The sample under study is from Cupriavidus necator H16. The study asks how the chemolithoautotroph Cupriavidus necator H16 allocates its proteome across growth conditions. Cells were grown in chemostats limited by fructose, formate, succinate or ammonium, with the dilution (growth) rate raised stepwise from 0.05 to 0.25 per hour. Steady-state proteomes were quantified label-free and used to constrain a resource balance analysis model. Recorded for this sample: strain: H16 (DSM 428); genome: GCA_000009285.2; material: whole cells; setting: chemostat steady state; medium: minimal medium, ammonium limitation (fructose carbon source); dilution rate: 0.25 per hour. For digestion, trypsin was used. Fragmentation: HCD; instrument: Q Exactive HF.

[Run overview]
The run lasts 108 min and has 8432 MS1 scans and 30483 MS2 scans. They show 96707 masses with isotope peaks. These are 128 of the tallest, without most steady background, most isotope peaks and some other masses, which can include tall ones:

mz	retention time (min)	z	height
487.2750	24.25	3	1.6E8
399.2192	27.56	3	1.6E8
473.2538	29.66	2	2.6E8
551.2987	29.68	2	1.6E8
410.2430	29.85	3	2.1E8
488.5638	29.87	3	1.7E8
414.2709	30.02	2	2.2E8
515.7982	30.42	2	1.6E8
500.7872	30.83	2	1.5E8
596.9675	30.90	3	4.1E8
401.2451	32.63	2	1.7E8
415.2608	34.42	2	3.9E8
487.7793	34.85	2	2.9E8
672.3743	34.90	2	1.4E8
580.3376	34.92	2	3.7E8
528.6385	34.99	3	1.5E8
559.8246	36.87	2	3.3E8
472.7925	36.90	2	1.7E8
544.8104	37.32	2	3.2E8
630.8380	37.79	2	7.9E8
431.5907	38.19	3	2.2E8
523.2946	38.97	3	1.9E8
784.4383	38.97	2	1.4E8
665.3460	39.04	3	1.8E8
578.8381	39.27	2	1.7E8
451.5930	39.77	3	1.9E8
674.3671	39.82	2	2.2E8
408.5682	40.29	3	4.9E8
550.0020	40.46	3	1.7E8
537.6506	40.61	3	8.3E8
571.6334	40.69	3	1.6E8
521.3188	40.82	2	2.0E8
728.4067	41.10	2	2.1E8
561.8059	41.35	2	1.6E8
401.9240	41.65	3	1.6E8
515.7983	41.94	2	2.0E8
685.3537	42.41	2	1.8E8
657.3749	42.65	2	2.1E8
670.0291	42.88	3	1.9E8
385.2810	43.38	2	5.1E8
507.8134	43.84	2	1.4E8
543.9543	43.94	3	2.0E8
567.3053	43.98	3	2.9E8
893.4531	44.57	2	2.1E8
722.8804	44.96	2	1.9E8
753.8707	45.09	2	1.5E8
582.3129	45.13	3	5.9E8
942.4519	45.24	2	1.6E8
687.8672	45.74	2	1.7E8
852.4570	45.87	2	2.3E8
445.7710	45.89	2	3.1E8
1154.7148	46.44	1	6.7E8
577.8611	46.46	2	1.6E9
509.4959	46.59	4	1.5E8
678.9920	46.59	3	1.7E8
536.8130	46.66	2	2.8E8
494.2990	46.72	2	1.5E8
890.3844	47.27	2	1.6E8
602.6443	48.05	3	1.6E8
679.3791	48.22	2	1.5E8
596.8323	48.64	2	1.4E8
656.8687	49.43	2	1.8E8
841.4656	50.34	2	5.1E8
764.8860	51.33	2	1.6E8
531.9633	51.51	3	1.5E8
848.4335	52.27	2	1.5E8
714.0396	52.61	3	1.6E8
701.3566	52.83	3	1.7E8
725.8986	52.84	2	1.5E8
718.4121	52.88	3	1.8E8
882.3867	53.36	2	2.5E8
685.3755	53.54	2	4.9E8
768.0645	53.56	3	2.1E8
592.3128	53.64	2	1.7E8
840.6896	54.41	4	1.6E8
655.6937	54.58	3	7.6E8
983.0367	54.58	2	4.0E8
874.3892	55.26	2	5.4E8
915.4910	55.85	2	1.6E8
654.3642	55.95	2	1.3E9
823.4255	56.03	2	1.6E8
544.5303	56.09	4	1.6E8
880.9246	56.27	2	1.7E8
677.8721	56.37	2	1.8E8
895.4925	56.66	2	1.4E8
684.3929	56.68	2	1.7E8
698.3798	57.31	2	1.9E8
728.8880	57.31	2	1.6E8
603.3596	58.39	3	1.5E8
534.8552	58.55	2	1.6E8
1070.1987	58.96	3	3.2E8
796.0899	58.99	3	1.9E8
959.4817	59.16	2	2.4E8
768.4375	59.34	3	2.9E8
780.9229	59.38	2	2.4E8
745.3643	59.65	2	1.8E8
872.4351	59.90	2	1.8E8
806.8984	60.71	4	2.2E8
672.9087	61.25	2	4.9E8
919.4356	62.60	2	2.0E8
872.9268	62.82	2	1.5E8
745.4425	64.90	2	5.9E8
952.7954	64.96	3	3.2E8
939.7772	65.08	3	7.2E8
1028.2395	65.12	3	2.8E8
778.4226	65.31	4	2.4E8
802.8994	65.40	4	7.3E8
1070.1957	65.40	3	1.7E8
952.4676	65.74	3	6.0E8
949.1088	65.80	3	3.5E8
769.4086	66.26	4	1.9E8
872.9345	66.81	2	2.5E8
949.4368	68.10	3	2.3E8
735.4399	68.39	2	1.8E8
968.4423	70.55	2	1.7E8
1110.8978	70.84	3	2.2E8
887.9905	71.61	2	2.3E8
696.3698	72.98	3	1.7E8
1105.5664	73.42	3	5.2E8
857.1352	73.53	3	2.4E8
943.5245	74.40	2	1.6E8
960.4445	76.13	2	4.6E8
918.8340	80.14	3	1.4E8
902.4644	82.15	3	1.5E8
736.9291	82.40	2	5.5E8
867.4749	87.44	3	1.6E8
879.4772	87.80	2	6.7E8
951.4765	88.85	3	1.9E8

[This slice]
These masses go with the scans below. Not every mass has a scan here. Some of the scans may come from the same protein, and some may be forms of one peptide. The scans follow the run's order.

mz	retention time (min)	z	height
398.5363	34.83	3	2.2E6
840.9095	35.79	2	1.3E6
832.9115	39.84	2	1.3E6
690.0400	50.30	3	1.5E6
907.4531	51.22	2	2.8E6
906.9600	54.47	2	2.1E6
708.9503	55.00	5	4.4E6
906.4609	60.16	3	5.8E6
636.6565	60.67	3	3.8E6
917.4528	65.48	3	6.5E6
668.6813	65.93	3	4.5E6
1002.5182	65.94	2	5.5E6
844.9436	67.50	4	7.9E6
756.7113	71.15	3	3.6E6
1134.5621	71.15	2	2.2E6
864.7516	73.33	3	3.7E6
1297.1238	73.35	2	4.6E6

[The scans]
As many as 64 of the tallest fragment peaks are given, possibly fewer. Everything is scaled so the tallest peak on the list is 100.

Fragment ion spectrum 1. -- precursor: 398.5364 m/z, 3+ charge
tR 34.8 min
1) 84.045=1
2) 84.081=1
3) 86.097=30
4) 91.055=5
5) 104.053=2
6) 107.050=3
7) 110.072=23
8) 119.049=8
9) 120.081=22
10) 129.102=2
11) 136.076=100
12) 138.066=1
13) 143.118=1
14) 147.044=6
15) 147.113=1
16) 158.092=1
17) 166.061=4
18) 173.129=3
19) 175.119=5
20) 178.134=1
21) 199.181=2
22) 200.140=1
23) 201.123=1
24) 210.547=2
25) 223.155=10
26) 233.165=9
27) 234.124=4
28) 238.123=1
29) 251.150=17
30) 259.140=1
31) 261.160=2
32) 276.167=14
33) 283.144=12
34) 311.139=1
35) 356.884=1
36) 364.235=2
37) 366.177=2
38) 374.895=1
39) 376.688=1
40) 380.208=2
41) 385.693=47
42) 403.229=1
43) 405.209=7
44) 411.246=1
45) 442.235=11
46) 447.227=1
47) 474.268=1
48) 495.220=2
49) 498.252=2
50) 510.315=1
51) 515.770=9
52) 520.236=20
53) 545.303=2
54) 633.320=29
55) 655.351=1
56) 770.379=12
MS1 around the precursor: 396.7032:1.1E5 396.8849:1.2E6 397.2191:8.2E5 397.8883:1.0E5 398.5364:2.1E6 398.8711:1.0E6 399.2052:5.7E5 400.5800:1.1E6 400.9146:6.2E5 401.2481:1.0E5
Interpretation: YFLHIDETR
Estimated probability: 0.99
Fragment annotation: 84.045 = imm E-18, 86.097 = imm L/I, 110.072 = imm H, 120.081 = imm F, 136.076 = imm Y, 158.092 = y1-17, 175.119 = y1, 223.155 = int(LH-28), 233.165 = int(FL-28), 251.150 = int(LH), 259.140 = y2-17, 261.160 = int(FL), 276.167 = y2, 283.144 = a2, 311.139 = b2, 364.235 = int(LHI), 366.177 = int(HID), 376.688 = y6-18^2+, 385.693 = y6^2+, 405.209 = y3, 442.235 = y7^2+, 495.220 = int(HIDE), 515.770 = y8^2+, 520.236 = y4, 633.320 = y5, 770.379 = y6

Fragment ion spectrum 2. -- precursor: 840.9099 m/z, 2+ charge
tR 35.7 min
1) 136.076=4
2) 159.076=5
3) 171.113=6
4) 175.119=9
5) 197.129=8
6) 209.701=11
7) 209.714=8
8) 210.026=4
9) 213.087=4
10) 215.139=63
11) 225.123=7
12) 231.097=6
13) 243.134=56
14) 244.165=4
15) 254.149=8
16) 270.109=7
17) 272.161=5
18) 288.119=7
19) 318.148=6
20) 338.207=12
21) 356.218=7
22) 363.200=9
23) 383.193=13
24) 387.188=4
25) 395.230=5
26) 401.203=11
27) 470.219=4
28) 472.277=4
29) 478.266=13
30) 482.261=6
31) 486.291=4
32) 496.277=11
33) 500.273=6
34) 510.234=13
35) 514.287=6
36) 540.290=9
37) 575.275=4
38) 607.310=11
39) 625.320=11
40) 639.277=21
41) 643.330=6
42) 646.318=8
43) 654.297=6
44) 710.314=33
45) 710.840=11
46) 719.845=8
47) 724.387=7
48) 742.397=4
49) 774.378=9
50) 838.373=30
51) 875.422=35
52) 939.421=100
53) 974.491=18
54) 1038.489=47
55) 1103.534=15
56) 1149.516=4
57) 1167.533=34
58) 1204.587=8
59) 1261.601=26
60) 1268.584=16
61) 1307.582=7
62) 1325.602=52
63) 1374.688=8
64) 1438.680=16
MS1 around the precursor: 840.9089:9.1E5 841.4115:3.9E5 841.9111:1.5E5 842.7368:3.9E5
Interpretation: EILGTEVTQAEM(+15.99)STR
Estimated probability: 0.99
Fragment annotation: 159.076 = int(GT), 171.113 = int(LG), 175.119 = y1, 213.087 = int(TE-18), 215.139 = a2, 225.123 = b2-18, 231.097 = int(TE), 243.134 = b2, 254.149 = int(LGT-18), 270.109 = int(GTE-18), 272.161 = int(LGT), 288.119 = int(GTE), 338.207 = b3-18, 356.218 = b3, 363.200 = y3, 387.188 = int(GTEV), 395.230 = b4-18, 401.203 = int(LGTE), 470.219 = y8^2+, 486.291 = a5, 496.277 = b5-18, 510.234 = y4, 514.287 = b5, 575.275 = y5-64, 625.320 = b6-18, 639.277 = y5, 643.330 = b6, 646.318 = y6-64, 654.297 = y12-18^2+, 710.314 = y6, 710.840 = y13-18^2+, 719.845 = y13^2+, 724.387 = b7-18, 742.397 = b7, 774.378 = y7-64, 838.373 = y7, 875.422 = y8-64, 939.421 = y8, 974.491 = y9-64, 1038.489 = y9, 1103.534 = y10-64, 1149.516 = y10-18, 1167.533 = y10, 1204.587 = y11-64, 1261.601 = y12-64, 1268.584 = y11, 1307.582 = y12-18, 1325.602 = y12, 1374.688 = y13-64, 1438.680 = y13

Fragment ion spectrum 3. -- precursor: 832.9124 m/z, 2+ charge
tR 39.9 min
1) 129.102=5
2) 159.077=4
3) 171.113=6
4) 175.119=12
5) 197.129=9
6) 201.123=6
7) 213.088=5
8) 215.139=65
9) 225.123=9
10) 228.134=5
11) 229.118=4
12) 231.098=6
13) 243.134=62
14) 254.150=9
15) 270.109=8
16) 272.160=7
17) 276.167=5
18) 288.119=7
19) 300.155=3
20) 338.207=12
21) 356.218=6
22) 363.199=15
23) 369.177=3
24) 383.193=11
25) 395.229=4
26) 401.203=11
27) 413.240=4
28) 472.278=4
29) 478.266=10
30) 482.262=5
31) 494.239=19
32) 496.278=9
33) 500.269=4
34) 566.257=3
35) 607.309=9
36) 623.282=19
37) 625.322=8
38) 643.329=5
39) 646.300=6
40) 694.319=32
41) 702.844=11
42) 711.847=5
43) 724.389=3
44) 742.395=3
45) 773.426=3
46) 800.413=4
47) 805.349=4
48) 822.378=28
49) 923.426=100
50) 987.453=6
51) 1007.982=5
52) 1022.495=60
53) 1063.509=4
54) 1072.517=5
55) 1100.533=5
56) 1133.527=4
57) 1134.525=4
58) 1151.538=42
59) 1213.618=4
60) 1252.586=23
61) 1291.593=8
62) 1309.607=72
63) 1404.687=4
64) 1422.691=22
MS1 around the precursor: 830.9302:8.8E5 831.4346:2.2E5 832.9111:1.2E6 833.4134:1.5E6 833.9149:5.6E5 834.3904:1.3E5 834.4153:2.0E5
Relative to scan 2, the neutral mass is about 15.99 Da lighter. Recurring here: that scan's b2, b3, b6, b7, y1 and y3. Moved by the same mass: that scan's y4 to 494.239, y5 to 623.282, y6 to 694.319, y7 to 822.378, y8 to 923.426.
Interpretation: EILGTEVTQAEMSTR
Estimated probability: 0.99
Fragment annotation: 159.077 = int(GT), 171.113 = int(LG), 175.119 = y1, 201.123 = int(VT), 213.088 = int(TE-18), 215.139 = a2, 225.123 = b2-18, 229.118 = int(EV), 231.098 = int(TE), 243.134 = b2, 254.150 = int(LGT-18), 270.109 = int(GTE-18), 272.160 = int(LGT), 276.167 = y2, 288.119 = int(GTE), 338.207 = b3-18, 356.218 = b3, 363.199 = y3, 395.229 = b4-18, 401.203 = int(LGTE), 413.240 = b4, 494.239 = y4, 496.278 = b5-18, 623.282 = y5, 625.322 = b6-18, 643.329 = b6, 646.300 = y12-18^2+, 694.319 = y6, 702.844 = y13-18^2+, 711.847 = y13^2+, 724.389 = b7-18, 742.395 = b7, 805.349 = y7-17, 822.378 = y7, 923.426 = y8, 1022.495 = y9, 1133.527 = y10-18, 1134.525 = y10-18 isotope, 1151.538 = y10, 1252.586 = y11, 1291.593 = y12-18, 1309.607 = y12, 1404.687 = y13-18, 1422.691 = y13

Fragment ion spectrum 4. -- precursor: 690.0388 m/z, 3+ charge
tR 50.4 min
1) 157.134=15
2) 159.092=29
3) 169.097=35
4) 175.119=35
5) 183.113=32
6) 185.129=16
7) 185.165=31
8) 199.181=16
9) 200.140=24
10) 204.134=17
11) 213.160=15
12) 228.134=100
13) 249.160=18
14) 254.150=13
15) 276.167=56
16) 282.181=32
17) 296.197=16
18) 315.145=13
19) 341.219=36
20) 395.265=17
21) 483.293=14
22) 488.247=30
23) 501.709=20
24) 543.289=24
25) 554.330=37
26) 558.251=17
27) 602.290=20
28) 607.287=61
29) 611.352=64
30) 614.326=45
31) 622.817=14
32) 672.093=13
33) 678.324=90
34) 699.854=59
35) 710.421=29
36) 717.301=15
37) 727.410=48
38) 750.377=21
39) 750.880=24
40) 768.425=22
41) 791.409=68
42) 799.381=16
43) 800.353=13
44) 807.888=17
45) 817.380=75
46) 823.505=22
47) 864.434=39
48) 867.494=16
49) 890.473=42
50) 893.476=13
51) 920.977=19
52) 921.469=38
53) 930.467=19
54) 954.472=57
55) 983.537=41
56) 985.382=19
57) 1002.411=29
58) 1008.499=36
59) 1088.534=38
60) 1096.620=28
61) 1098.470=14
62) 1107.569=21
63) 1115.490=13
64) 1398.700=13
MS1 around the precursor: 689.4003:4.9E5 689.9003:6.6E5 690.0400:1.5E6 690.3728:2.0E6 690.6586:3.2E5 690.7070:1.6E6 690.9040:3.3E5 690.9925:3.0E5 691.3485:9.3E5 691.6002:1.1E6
Interpretation: LVQAAVEGVIGTIQSNPDTR
Estimated probability: 0.99
Fragment annotation: 175.119 = y1, 185.165 = a2, 213.160 = b2, 276.167 = y2, 341.219 = b3, 483.293 = b5, 488.247 = y4, 602.290 = y5, 768.425 = b8, 800.353 = y7-17, 817.380 = y7, 867.494 = b9, 930.467 = y8, 1088.534 = y10

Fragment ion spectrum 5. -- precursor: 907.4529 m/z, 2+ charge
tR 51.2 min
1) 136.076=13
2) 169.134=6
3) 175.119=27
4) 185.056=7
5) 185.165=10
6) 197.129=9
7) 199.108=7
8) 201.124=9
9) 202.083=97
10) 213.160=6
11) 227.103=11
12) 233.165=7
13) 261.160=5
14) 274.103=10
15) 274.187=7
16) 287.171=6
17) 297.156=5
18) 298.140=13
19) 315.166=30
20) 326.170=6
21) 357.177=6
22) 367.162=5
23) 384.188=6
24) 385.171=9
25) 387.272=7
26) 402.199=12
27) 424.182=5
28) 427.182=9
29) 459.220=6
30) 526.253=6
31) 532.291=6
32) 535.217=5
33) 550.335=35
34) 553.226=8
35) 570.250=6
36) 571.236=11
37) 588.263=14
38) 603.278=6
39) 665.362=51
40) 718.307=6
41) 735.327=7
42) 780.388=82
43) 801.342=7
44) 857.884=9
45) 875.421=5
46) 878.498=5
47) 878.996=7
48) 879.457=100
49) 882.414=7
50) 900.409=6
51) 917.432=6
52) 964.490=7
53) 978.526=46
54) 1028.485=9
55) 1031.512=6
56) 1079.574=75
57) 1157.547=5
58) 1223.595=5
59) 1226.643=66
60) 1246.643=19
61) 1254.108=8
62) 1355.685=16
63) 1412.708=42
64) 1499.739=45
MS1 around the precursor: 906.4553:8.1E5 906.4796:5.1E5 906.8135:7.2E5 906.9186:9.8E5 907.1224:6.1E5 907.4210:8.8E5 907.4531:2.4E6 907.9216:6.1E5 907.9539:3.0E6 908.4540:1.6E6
Interpretation: SNLSGEFTVVN(+0.98)DYLVR
Estimated probability: 0.99
Fragment annotation: 136.076 = imm Y, 175.119 = y1, 185.056 = b2-17, 185.165 = int(LV-28), 201.124 = int(LS), 202.083 = b2, 213.160 = int(LV), 274.103 = int(SGE), 274.187 = y2, 287.171 = a3, 297.156 = b3-18, 298.140 = b3-17, 315.166 = b3, 384.188 = b4-18, 385.171 = b4-17, 387.272 = y3, 402.199 = b4, 459.220 = b5, 550.335 = y4, 570.250 = b6-18, 571.236 = b6-17, 588.263 = b6, 665.362 = y5, 718.307 = b7-17, 735.327 = b7, 780.388 = y6, 879.457 = y7, 917.432 = b9-18, 978.526 = y8, 1079.574 = y9, 1226.643 = y10, 1355.685 = y11, 1412.708 = y12, 1499.739 = y13

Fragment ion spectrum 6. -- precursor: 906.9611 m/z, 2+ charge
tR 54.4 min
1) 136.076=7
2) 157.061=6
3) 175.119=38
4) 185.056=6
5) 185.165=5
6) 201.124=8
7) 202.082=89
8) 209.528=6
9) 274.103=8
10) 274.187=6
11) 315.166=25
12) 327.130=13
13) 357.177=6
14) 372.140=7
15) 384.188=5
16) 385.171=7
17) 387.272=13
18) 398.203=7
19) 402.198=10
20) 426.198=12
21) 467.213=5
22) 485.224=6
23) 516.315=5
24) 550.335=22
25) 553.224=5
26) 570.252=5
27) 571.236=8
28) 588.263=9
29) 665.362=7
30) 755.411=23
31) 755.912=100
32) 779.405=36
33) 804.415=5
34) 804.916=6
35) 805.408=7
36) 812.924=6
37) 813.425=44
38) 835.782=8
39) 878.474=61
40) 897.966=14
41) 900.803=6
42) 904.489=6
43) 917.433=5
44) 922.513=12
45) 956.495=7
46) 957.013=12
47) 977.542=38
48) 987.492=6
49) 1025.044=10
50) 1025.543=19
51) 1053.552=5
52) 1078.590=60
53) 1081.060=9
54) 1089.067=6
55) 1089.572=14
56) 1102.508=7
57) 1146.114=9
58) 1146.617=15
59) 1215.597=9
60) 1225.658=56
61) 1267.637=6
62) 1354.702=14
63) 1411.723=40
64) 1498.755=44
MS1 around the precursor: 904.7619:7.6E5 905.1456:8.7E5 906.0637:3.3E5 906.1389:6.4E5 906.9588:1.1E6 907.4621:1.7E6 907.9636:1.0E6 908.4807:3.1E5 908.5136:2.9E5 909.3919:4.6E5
Against scan 5, the neutral mass is about 0.98 Da lighter. The peaks in common include scan 5's b3, b4, b6, y1, y2, y3, y4 and y5. Moved by the same mass: scan 5's y6 to 779.405, y7 to 878.474, y8 to 977.542, y9 to 1078.590, y10 to 1225.658.
Interpretation: SNLSGEFTVVNDYLVR
Estimated probability: 0.99
Fragment annotation: 136.076 = imm Y, 175.119 = y1, 185.056 = b2-17, 201.124 = int(LS), 202.082 = b2, 274.103 = int(SGE), 274.187 = y2, 315.166 = b3, 384.188 = b4-18, 385.171 = b4-17, 387.272 = y3, 402.198 = b4, 550.335 = y4, 570.252 = b6-18, 571.236 = b6-17, 588.263 = b6, 665.362 = y5, 779.405 = y6, 878.474 = y7, 917.433 = b9-18, 977.542 = y8, 1078.590 = y9, 1225.658 = y10, 1354.702 = y11, 1411.723 = y12, 1498.755 = y13

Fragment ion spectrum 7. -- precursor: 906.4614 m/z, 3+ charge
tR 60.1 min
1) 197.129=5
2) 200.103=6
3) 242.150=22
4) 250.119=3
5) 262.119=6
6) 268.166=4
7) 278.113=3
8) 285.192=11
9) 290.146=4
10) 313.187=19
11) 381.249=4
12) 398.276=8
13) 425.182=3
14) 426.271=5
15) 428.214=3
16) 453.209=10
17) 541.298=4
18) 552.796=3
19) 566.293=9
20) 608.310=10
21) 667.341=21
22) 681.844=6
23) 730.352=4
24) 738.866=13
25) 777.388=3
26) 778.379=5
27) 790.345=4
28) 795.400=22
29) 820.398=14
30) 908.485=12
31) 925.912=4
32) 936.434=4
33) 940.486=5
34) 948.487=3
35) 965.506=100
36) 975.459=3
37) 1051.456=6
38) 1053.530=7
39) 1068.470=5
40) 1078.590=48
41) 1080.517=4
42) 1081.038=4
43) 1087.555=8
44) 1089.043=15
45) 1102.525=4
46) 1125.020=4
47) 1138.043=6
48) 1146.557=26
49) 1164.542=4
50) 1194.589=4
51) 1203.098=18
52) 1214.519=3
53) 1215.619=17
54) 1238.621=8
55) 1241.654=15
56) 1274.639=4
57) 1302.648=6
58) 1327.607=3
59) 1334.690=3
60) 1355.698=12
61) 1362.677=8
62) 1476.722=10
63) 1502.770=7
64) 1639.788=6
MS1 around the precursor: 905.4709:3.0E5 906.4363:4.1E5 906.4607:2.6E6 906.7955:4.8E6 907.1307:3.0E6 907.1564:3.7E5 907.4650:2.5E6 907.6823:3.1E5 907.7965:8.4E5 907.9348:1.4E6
Interpretation: LGAALDAGRDFQFNYLGLQTLYDR
Estimated probability: 0.99
Fragment annotation: 200.103 = int(GAA), 242.150 = b3, 250.119 = int(NY-28), 262.119 = int(FN), 278.113 = int(NY), 285.192 = a4, 290.146 = y2, 313.187 = b4, 398.276 = a5, 425.182 = int(FNY), 426.271 = b5, 453.209 = y3, 541.298 = b6, 566.293 = y4, 608.310 = b12^2+, 667.341 = y5, 681.844 = b13^2+, 730.352 = b14-17^2+, 738.866 = b14^2+, 777.388 = y6-18, 778.379 = y6-17, 795.400 = y6, 820.398 = b15^2+, 908.485 = y7, 940.486 = b10, 948.487 = y8-17, 965.506 = y8, 1053.530 = y17^2+, 1078.590 = y9, 1087.555 = b11, 1089.043 = y18^2+, 1138.043 = y19-17^2+, 1146.557 = y19^2+, 1194.589 = y20-17^2+, 1203.098 = y20^2+, 1215.619 = b12, 1238.621 = y21^2+, 1241.654 = y10, 1302.648 = y23^2+, 1334.690 = a13, 1355.698 = y11, 1362.677 = b13, 1476.722 = b14, 1502.770 = y12, 1639.788 = b15

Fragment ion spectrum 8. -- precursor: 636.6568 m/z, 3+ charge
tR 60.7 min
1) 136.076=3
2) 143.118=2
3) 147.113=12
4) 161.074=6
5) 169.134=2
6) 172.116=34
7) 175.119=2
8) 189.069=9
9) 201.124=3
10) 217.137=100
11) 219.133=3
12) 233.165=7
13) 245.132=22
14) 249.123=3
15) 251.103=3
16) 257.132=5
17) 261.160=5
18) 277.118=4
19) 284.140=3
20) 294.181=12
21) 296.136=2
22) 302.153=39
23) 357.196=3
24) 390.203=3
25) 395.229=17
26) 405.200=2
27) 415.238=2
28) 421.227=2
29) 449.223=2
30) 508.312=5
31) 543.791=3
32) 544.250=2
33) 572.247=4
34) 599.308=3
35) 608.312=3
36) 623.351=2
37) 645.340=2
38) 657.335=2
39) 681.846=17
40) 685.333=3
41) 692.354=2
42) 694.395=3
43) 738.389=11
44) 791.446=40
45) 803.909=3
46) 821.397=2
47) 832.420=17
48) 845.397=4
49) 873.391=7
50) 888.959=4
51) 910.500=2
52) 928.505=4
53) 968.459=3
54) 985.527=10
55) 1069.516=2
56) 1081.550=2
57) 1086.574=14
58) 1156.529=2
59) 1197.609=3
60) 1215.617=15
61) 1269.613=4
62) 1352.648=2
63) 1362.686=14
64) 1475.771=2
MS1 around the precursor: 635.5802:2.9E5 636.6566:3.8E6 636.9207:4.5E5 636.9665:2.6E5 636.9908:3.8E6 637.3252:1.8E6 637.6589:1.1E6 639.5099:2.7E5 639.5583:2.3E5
Interpretation: MLGMLFETGHPWITFK
Estimated probability: 0.99
Fragment annotation: 147.113 = y1, 161.074 = int(GM-28), 189.069 = int(GM), 217.137 = a2, 233.165 = int(LF-28), 245.132 = b2, 249.123 = int(TF), 261.160 = int(LF), 277.118 = int(FE), 284.140 = b3-18, 294.181 = y2, 296.136 = int(TGH), 302.153 = b3, 390.203 = int(LFE), 395.229 = y3, 415.238 = int(LGML), 449.223 = int(GMLF), 508.312 = y4, 543.791 = y9^2+, 599.308 = y10-18^2+, 608.312 = y10^2+, 645.340 = int(PWITF), 681.846 = y11^2+, 694.395 = y5, 738.389 = y12^2+, 791.446 = y6, 803.909 = y13^2+, 832.420 = y14^2+, 888.959 = y15^2+, 910.500 = y7-18, 928.505 = y7, 985.527 = y8, 1086.574 = y9, 1197.609 = y10-18, 1215.617 = y10, 1362.686 = y11, 1475.771 = y12

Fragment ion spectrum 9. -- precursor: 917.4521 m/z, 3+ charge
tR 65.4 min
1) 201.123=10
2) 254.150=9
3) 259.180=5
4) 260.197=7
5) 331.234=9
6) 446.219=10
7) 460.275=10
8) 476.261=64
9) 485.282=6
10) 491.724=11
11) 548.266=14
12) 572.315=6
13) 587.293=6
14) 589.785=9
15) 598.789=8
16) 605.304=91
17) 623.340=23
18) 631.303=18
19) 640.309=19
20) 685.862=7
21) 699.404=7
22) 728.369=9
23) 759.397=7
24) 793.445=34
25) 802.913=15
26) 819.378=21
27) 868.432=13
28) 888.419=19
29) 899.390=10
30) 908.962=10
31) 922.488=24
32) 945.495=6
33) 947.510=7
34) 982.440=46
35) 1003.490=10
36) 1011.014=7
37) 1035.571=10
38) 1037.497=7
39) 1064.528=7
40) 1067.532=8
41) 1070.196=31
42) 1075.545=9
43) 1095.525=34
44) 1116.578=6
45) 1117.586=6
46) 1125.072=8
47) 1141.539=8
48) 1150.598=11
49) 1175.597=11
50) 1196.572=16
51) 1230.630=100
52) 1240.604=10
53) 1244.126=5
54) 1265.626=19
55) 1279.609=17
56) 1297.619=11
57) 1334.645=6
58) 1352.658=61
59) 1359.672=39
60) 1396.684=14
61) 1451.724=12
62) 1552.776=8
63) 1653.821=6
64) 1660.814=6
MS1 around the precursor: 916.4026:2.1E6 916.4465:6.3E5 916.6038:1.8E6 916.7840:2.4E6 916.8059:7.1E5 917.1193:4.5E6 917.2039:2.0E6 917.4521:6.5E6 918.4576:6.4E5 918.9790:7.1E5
Interpretation: RSQLSSC(+57.02)YLTTVSDDLEGIYEALK at M+2
Estimated probability: 0.99
Fragment annotation: 201.123 = int(LS), 260.197 = y2, 331.234 = y3, 460.275 = y4, 485.282 = b4, 491.724 = b8^2+, 548.266 = b9^2+, 572.315 = b5, 589.785 = b10-18^2+, 598.789 = b10^2+, 623.340 = y5, 640.309 = b11-18^2+, 793.445 = y7, 819.378 = b7, 922.488 = y8, 982.440 = b8, 1035.571 = y9, 1067.532 = a9, 1095.525 = b9, 1150.598 = y10, 1196.572 = b10, 1265.626 = y11, 1279.609 = b11-18, 1297.619 = b11, 1334.645 = y12-18, 1352.658 = y12, 1396.684 = b12, 1451.724 = y13, 1552.776 = y14, 1653.821 = y15

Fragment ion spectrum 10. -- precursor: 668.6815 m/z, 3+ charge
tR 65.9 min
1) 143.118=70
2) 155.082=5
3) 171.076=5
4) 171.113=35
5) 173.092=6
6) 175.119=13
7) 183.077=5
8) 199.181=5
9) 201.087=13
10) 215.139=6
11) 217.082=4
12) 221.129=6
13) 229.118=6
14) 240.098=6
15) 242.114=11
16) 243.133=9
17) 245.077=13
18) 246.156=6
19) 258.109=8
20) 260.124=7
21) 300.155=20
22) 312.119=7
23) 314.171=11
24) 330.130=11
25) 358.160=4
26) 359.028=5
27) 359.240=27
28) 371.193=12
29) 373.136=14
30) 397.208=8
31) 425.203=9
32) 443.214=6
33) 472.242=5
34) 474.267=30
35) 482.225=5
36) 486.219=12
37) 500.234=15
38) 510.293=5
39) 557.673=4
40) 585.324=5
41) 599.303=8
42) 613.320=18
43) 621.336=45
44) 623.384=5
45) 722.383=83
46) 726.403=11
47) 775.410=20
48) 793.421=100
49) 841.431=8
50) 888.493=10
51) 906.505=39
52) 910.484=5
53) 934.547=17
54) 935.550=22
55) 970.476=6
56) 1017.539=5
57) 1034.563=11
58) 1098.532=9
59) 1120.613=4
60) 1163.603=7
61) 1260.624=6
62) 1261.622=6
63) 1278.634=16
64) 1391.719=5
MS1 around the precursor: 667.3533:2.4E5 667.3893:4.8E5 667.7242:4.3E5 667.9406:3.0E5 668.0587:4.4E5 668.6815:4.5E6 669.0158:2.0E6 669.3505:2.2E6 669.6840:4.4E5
Interpretation: GIEAELLDEQLATFDLAR
Estimated probability: 0.99
Fragment annotation: 143.118 = a2, 155.082 = int(AT-18), 171.113 = b2, 173.092 = int(AT), 175.119 = y1, 183.077 = int(EA-18), 201.087 = int(EA), 215.139 = int(IE-28), 217.082 = int(DE-28), 229.118 = int(LD), 240.098 = int(EQ-18), 243.133 = int(IE), 245.077 = int(DE), 246.156 = y2, 258.109 = int(EQ), 300.155 = b3, 312.119 = int(EAE-18), 314.171 = int(IEA), 330.130 = int(EAE), 358.160 = int(LDE), 359.240 = y3, 371.193 = b4, 373.136 = int(DEQ), 443.214 = int(IEAE), 472.242 = a5, 474.267 = y4, 482.225 = b5-18, 486.219 = int(LDEQ), 500.234 = b5, 585.324 = a6, 613.320 = b6, 621.336 = y5, 722.383 = y6, 726.403 = b7, 775.410 = y7-18, 793.421 = y7, 841.431 = b8, 888.493 = y8-18, 906.505 = y8, 970.476 = b9, 1017.539 = y9-17, 1034.563 = y9, 1098.532 = b10, 1163.603 = y10, 1260.624 = y11-18, 1261.622 = y11-18 isotope, 1278.634 = y11, 1391.719 = y12

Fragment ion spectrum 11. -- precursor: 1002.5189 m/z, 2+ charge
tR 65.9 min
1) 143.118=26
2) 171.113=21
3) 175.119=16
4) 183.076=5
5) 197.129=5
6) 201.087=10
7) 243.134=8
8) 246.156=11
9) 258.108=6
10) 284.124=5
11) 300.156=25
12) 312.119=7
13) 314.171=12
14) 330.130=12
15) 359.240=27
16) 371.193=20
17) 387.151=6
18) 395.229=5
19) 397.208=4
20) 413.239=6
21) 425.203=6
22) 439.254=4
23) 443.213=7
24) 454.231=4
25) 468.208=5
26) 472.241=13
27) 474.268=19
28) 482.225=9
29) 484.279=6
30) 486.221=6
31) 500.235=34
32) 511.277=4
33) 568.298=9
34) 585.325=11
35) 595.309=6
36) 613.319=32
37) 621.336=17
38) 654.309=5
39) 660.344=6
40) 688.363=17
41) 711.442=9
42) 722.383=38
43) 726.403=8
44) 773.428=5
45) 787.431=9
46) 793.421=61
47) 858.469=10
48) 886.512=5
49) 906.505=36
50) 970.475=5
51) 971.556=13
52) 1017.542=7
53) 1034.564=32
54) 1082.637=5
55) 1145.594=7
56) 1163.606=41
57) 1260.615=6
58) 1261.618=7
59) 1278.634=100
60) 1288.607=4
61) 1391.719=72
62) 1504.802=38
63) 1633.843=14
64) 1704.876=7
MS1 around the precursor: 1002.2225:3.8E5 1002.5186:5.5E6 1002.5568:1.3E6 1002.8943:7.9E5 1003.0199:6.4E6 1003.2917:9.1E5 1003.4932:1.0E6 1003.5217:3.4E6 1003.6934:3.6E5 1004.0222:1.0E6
The same neutral mass as scan 10, at another charge and at about the same time. Recurring here: that scan's y5, y6, y7, y8, y9, y10, y11 and y12.
Interpretation: GIEAELLDEQLATFDLAR
Estimated probability: 0.99
Fragment annotation: 143.118 = a2, 171.113 = b2, 175.119 = y1, 183.076 = int(EA-18), 201.087 = int(EA), 243.134 = int(IE), 246.156 = y2, 258.108 = int(EQ), 300.156 = b3, 312.119 = int(EAE-18), 314.171 = int(IEA), 330.130 = int(EAE), 359.240 = y3, 371.193 = b4, 443.213 = int(IEAE), 472.241 = a5, 474.268 = y4, 482.225 = b5-18, 486.221 = int(LDEQ), 500.235 = b5, 585.325 = a6, 595.309 = b6-18, 613.319 = b6, 621.336 = y5, 722.383 = y6, 726.403 = b7, 793.421 = y7, 906.505 = y8, 970.475 = b9, 1017.542 = y9-17, 1034.564 = y9, 1145.594 = y10-18, 1163.606 = y10, 1260.615 = y11-18, 1261.618 = y11-18 isotope, 1278.634 = y11, 1391.719 = y12, 1504.802 = y13, 1633.843 = y14, 1704.876 = y15

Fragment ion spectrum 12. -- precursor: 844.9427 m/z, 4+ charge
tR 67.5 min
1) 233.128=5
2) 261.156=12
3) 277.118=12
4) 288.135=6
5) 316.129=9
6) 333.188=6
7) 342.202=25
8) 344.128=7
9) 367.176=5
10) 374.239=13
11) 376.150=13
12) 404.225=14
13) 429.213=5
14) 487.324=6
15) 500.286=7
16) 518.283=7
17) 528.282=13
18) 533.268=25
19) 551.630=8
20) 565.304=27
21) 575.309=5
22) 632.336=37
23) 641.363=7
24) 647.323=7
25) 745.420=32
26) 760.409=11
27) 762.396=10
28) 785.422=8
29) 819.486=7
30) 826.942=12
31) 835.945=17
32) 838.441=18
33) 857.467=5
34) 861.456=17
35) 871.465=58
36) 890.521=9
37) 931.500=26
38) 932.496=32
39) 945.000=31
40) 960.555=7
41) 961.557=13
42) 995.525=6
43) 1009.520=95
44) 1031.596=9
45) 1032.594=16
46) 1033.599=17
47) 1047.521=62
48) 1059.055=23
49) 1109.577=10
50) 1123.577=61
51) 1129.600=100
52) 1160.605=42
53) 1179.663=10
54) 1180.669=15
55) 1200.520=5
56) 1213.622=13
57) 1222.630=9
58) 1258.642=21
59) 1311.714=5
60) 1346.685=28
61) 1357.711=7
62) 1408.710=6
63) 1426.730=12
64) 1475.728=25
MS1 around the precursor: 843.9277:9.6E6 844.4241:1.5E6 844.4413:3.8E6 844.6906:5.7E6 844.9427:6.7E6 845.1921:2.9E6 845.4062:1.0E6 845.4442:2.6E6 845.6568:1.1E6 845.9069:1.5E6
Interpretation: IDRIPQDLRDIYATAFEVEPTWLVEAASR at M+2
Estimated probability: 0.99
Fragment annotation: 277.118 = int(FE), 288.135 = int(TW), 333.188 = y3, 342.202 = int(LVE), 404.225 = y4, 500.286 = int(TWLV), 528.282 = int(WLVE), 533.268 = y5, 565.304 = y10^2+, 632.336 = y6, 745.420 = y7, 785.422 = b13^2+, 826.942 = b14-18^2+, 835.945 = b14^2+, 838.441 = b7, 871.465 = b15^2+, 931.500 = y8, 932.496 = y8 isotope, 945.000 = b16^2+, 1009.520 = b17^2+, 1059.055 = b18^2+, 1123.577 = b19^2+, 1129.600 = y10, 1213.622 = b21-18^2+, 1258.642 = y11, 1357.711 = y12

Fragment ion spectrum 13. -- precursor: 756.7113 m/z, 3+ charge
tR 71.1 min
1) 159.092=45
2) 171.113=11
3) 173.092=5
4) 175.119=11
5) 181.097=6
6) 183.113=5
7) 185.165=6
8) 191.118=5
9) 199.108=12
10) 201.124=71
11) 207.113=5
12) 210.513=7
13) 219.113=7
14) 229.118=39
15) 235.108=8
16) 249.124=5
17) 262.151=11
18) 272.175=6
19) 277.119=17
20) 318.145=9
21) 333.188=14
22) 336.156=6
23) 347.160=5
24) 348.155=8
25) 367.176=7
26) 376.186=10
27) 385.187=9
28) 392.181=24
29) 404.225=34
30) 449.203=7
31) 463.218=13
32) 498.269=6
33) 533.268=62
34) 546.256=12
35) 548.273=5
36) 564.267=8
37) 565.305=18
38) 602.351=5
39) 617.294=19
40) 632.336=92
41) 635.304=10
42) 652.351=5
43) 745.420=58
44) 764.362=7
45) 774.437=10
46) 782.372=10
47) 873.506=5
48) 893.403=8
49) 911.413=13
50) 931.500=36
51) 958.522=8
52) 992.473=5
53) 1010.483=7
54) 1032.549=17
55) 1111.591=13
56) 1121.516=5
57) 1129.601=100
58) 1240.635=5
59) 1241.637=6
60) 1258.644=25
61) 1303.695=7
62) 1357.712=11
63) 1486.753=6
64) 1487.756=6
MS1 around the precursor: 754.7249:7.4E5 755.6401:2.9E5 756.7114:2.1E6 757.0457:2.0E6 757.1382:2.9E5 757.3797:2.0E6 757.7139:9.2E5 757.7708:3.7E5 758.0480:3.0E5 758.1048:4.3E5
Interpretation: DIYATAFEVEPTWLVEAASR
Estimated probability: 0.99
Fragment annotation: 159.092 = imm W, 171.113 = int(PT-28), 173.092 = int(AT), 175.119 = y1, 181.097 = int(PT-18), 191.118 = int(AF-28), 199.108 = int(PT), 201.124 = a2, 207.113 = int(YA-28), 219.113 = int(AF), 229.118 = b2, 235.108 = int(YA), 249.124 = int(FE-28), 262.151 = y2, 277.119 = int(FE), 318.145 = int(YAT-18), 333.188 = y3, 336.156 = int(YAT), 348.155 = int(AFE), 367.176 = int(PTW-18), 376.186 = int(FEV), 385.187 = int(PTW), 392.181 = b3, 404.225 = y4, 449.203 = int(TAFE), 463.218 = b4, 498.269 = int(PTWL), 533.268 = y5, 546.256 = b5-18, 564.267 = b5, 565.305 = y10^2+, 617.294 = b6-18, 632.336 = y6, 635.304 = b6, 745.420 = y7, 764.362 = b7-18, 782.372 = b7, 893.403 = b8-18, 911.413 = b8, 931.500 = y8, 992.473 = b9-18, 1010.483 = b9, 1032.549 = y9, 1111.591 = y10-18, 1121.516 = b10-18, 1129.601 = y10, 1240.635 = y11-18, 1241.637 = y11-18 isotope, 1258.644 = y11, 1357.712 = y12, 1486.753 = y13, 1487.756 = y13 isotope

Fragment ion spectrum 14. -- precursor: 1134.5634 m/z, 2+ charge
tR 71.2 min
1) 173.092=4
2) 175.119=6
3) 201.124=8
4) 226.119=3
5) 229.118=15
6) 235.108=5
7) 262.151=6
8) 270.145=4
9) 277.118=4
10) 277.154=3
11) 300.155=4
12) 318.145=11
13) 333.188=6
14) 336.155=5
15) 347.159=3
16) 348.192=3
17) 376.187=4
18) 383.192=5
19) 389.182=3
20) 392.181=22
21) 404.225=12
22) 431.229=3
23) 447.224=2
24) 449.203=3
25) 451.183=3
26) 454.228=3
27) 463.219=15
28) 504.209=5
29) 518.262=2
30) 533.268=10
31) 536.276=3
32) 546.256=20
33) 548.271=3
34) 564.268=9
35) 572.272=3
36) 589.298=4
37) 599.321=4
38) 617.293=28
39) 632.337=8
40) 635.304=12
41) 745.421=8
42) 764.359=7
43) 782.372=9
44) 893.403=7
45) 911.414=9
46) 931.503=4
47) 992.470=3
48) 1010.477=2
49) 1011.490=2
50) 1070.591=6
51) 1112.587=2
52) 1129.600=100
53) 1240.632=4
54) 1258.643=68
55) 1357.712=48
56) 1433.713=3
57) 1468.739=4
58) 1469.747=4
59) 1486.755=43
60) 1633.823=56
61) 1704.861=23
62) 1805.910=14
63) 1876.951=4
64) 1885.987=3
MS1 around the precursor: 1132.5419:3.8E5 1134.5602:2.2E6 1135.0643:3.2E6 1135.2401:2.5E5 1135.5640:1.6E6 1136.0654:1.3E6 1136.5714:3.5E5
The same neutral mass as scan 13, at another charge and at about the same time. Recurring here: that scan's y5, y6, y7, y8, y10, y11, y12 and y13.
Interpretation: DIYATAFEVEPTWLVEAASR
Estimated probability: 0.99
Fragment annotation: 173.092 = int(AT), 175.119 = y1, 201.124 = a2, 229.118 = b2, 235.108 = int(YA), 262.151 = y2, 277.118 = int(FE), 277.154 = int(IY), 300.155 = int(VEA), 318.145 = int(YAT-18), 333.188 = y3, 336.155 = int(YAT), 348.192 = int(IYA), 376.187 = int(FEV), 392.181 = b3, 404.225 = y4, 447.224 = int(AFEV), 449.203 = int(TAFE), 463.219 = b4, 533.268 = y5, 536.276 = a5, 546.256 = b5-18, 564.268 = b5, 617.293 = b6-18, 632.337 = y6, 635.304 = b6, 745.421 = y7, 764.359 = b7-18, 782.372 = b7, 893.403 = b8-18, 911.414 = b8, 931.503 = y8, 992.470 = b9-18, 1010.477 = b9, 1011.490 = b9 isotope, 1129.600 = y10, 1240.632 = y11-18, 1258.643 = y11, 1357.712 = y12, 1468.739 = y13-18, 1469.747 = y13-18 isotope, 1486.755 = y13, 1633.823 = y14, 1704.861 = y15, 1805.910 = y16, 1876.951 = y17

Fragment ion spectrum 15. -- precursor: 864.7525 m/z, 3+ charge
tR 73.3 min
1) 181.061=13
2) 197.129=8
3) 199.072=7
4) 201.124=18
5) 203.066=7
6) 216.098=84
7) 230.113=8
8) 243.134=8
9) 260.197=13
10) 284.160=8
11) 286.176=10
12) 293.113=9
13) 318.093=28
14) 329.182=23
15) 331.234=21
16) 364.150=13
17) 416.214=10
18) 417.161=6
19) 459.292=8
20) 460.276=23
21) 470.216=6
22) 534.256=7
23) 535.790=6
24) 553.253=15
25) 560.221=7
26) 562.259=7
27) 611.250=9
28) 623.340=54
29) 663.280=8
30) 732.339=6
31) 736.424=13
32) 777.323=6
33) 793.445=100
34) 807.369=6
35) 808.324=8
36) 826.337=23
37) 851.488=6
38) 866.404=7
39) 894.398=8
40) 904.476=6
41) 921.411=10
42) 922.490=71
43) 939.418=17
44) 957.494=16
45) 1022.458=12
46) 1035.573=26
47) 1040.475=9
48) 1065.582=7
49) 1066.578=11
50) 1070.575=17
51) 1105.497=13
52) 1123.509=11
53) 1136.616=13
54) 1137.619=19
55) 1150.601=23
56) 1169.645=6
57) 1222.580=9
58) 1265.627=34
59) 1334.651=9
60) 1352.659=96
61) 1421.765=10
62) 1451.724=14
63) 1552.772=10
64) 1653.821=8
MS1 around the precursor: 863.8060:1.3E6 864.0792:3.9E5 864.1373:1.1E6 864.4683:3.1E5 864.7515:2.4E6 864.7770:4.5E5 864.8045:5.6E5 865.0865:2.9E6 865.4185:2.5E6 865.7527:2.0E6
Interpretation: SQLSSC(+57.02)YLTTVSDDLEGIYEALK
Estimated probability: 0.99
Fragment annotation: 199.072 = b2-17, 201.124 = int(LS), 203.066 = int(SD), 216.098 = b2, 243.134 = int(LE), 260.197 = y2, 293.113 = int(YE), 318.093 = int(SDD), 329.182 = b3, 331.234 = y3, 364.150 = int(YEA), 416.214 = b4, 417.161 = int(VSDD), 460.276 = y4, 623.340 = y5, 663.280 = b6, 736.424 = y6, 793.445 = y7, 808.324 = b7-18, 826.337 = b7, 904.476 = y8-18, 921.411 = b8-18, 922.490 = y8, 939.418 = b8, 1022.458 = b9-18, 1035.573 = y9, 1040.475 = b9, 1123.509 = b10-18, 1150.601 = y10, 1222.580 = b11-18, 1265.627 = y11, 1334.651 = y12-18, 1352.659 = y12, 1451.724 = y13, 1552.772 = y14, 1653.821 = y15

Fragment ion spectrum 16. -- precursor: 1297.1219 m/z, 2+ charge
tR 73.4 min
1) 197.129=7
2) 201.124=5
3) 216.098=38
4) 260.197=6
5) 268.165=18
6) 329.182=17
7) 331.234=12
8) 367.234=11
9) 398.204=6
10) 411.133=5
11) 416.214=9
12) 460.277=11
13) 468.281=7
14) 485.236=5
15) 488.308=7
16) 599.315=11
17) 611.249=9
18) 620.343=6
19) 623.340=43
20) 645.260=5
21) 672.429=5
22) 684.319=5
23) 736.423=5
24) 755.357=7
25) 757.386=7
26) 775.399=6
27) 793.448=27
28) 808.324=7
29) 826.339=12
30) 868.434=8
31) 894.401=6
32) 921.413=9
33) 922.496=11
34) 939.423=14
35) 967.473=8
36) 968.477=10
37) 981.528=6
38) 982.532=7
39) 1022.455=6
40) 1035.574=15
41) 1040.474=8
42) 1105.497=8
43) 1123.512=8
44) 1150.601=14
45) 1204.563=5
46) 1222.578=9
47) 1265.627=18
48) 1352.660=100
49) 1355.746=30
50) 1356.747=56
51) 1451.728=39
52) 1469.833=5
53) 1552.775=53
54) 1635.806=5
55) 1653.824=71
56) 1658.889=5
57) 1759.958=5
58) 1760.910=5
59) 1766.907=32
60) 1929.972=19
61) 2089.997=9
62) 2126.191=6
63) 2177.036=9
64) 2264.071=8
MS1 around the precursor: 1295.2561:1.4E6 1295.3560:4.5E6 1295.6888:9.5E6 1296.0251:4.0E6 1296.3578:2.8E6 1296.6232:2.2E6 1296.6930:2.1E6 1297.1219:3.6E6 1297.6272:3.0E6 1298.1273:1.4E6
Interpretation: SQLSSC(+57.02)YLTTVSDDLEGIYEALK at M+1
Estimated probability: 0.99
Fragment annotation: 201.124 = int(LS), 216.098 = b2, 260.197 = y2, 329.182 = b3, 331.234 = y3, 398.204 = b4-18, 411.133 = int(SC(+57.02)Y), 416.214 = b4, 460.277 = y4, 485.236 = b5-18, 623.340 = y5, 645.260 = b6-18, 736.423 = y6, 793.448 = y7, 808.324 = b7-18, 826.339 = b7, 921.413 = b8-18, 922.496 = y8, 939.423 = b8, 1022.455 = b9-18, 1035.574 = y9, 1040.474 = b9, 1123.512 = b10-18, 1150.601 = y10, 1222.578 = b11-18, 1265.627 = y11, 1352.660 = y12, 1451.728 = y13, 1552.775 = y14, 1635.806 = y15-18, 1653.824 = y15, 1766.907 = y16, 1929.972 = y17, 2089.997 = y18, 2177.036 = y19, 2264.071 = y20

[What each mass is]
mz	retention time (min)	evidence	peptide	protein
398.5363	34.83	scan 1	YFLHIDETR	nrdA
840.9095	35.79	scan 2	EILGTEVTQAEM(+15.99)STR	nrdA
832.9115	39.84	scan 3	EILGTEVTQAEMSTR	nrdA
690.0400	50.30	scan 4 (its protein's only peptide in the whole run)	LVQAAVEGVIGTIQSNPDTR	ttg2 (rests on one peptide)
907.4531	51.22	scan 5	SNLSGEFTVVN(+0.98)DYLVR	nrdA
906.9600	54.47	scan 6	SNLSGEFTVVNDYLVR	nrdA
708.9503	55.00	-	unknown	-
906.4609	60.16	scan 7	LGAALDAGRDFQFNYLGLQTLYDR	nrdA
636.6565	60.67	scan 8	MLGMLFETGHPWITFK	nrdA
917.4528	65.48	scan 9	RSQLSSC(+57.02)YLTTVSDDLEGIYEALK at M+2	nrdA
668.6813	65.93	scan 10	GIEAELLDEQLATFDLAR	nrdA
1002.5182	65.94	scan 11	GIEAELLDEQLATFDLAR	nrdA
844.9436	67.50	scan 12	IDRIPQDLRDIYATAFEVEPTWLVEAASR at M+2	nrdA
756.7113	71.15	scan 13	DIYATAFEVEPTWLVEAASR	nrdA
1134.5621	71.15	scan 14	DIYATAFEVEPTWLVEAASR	nrdA
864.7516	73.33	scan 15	SQLSSC(+57.02)YLTTVSDDLEGIYEALK	nrdA
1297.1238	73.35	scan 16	SQLSSC(+57.02)YLTTVSDDLEGIYEALK at M+1	nrdA

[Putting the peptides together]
- Scans 1, 2, 3, 5, 6, 7, 8, 9, 10, 11, 12, 13, 14, 15 and 16: 10 peptides of Ribonucleoside-diphosphate reductase (nrdA, Q0K6R1). These scans cover residues 240-254, 266-316, 368-391, 552-567, 802-817 and 843-871 of its 977 residues.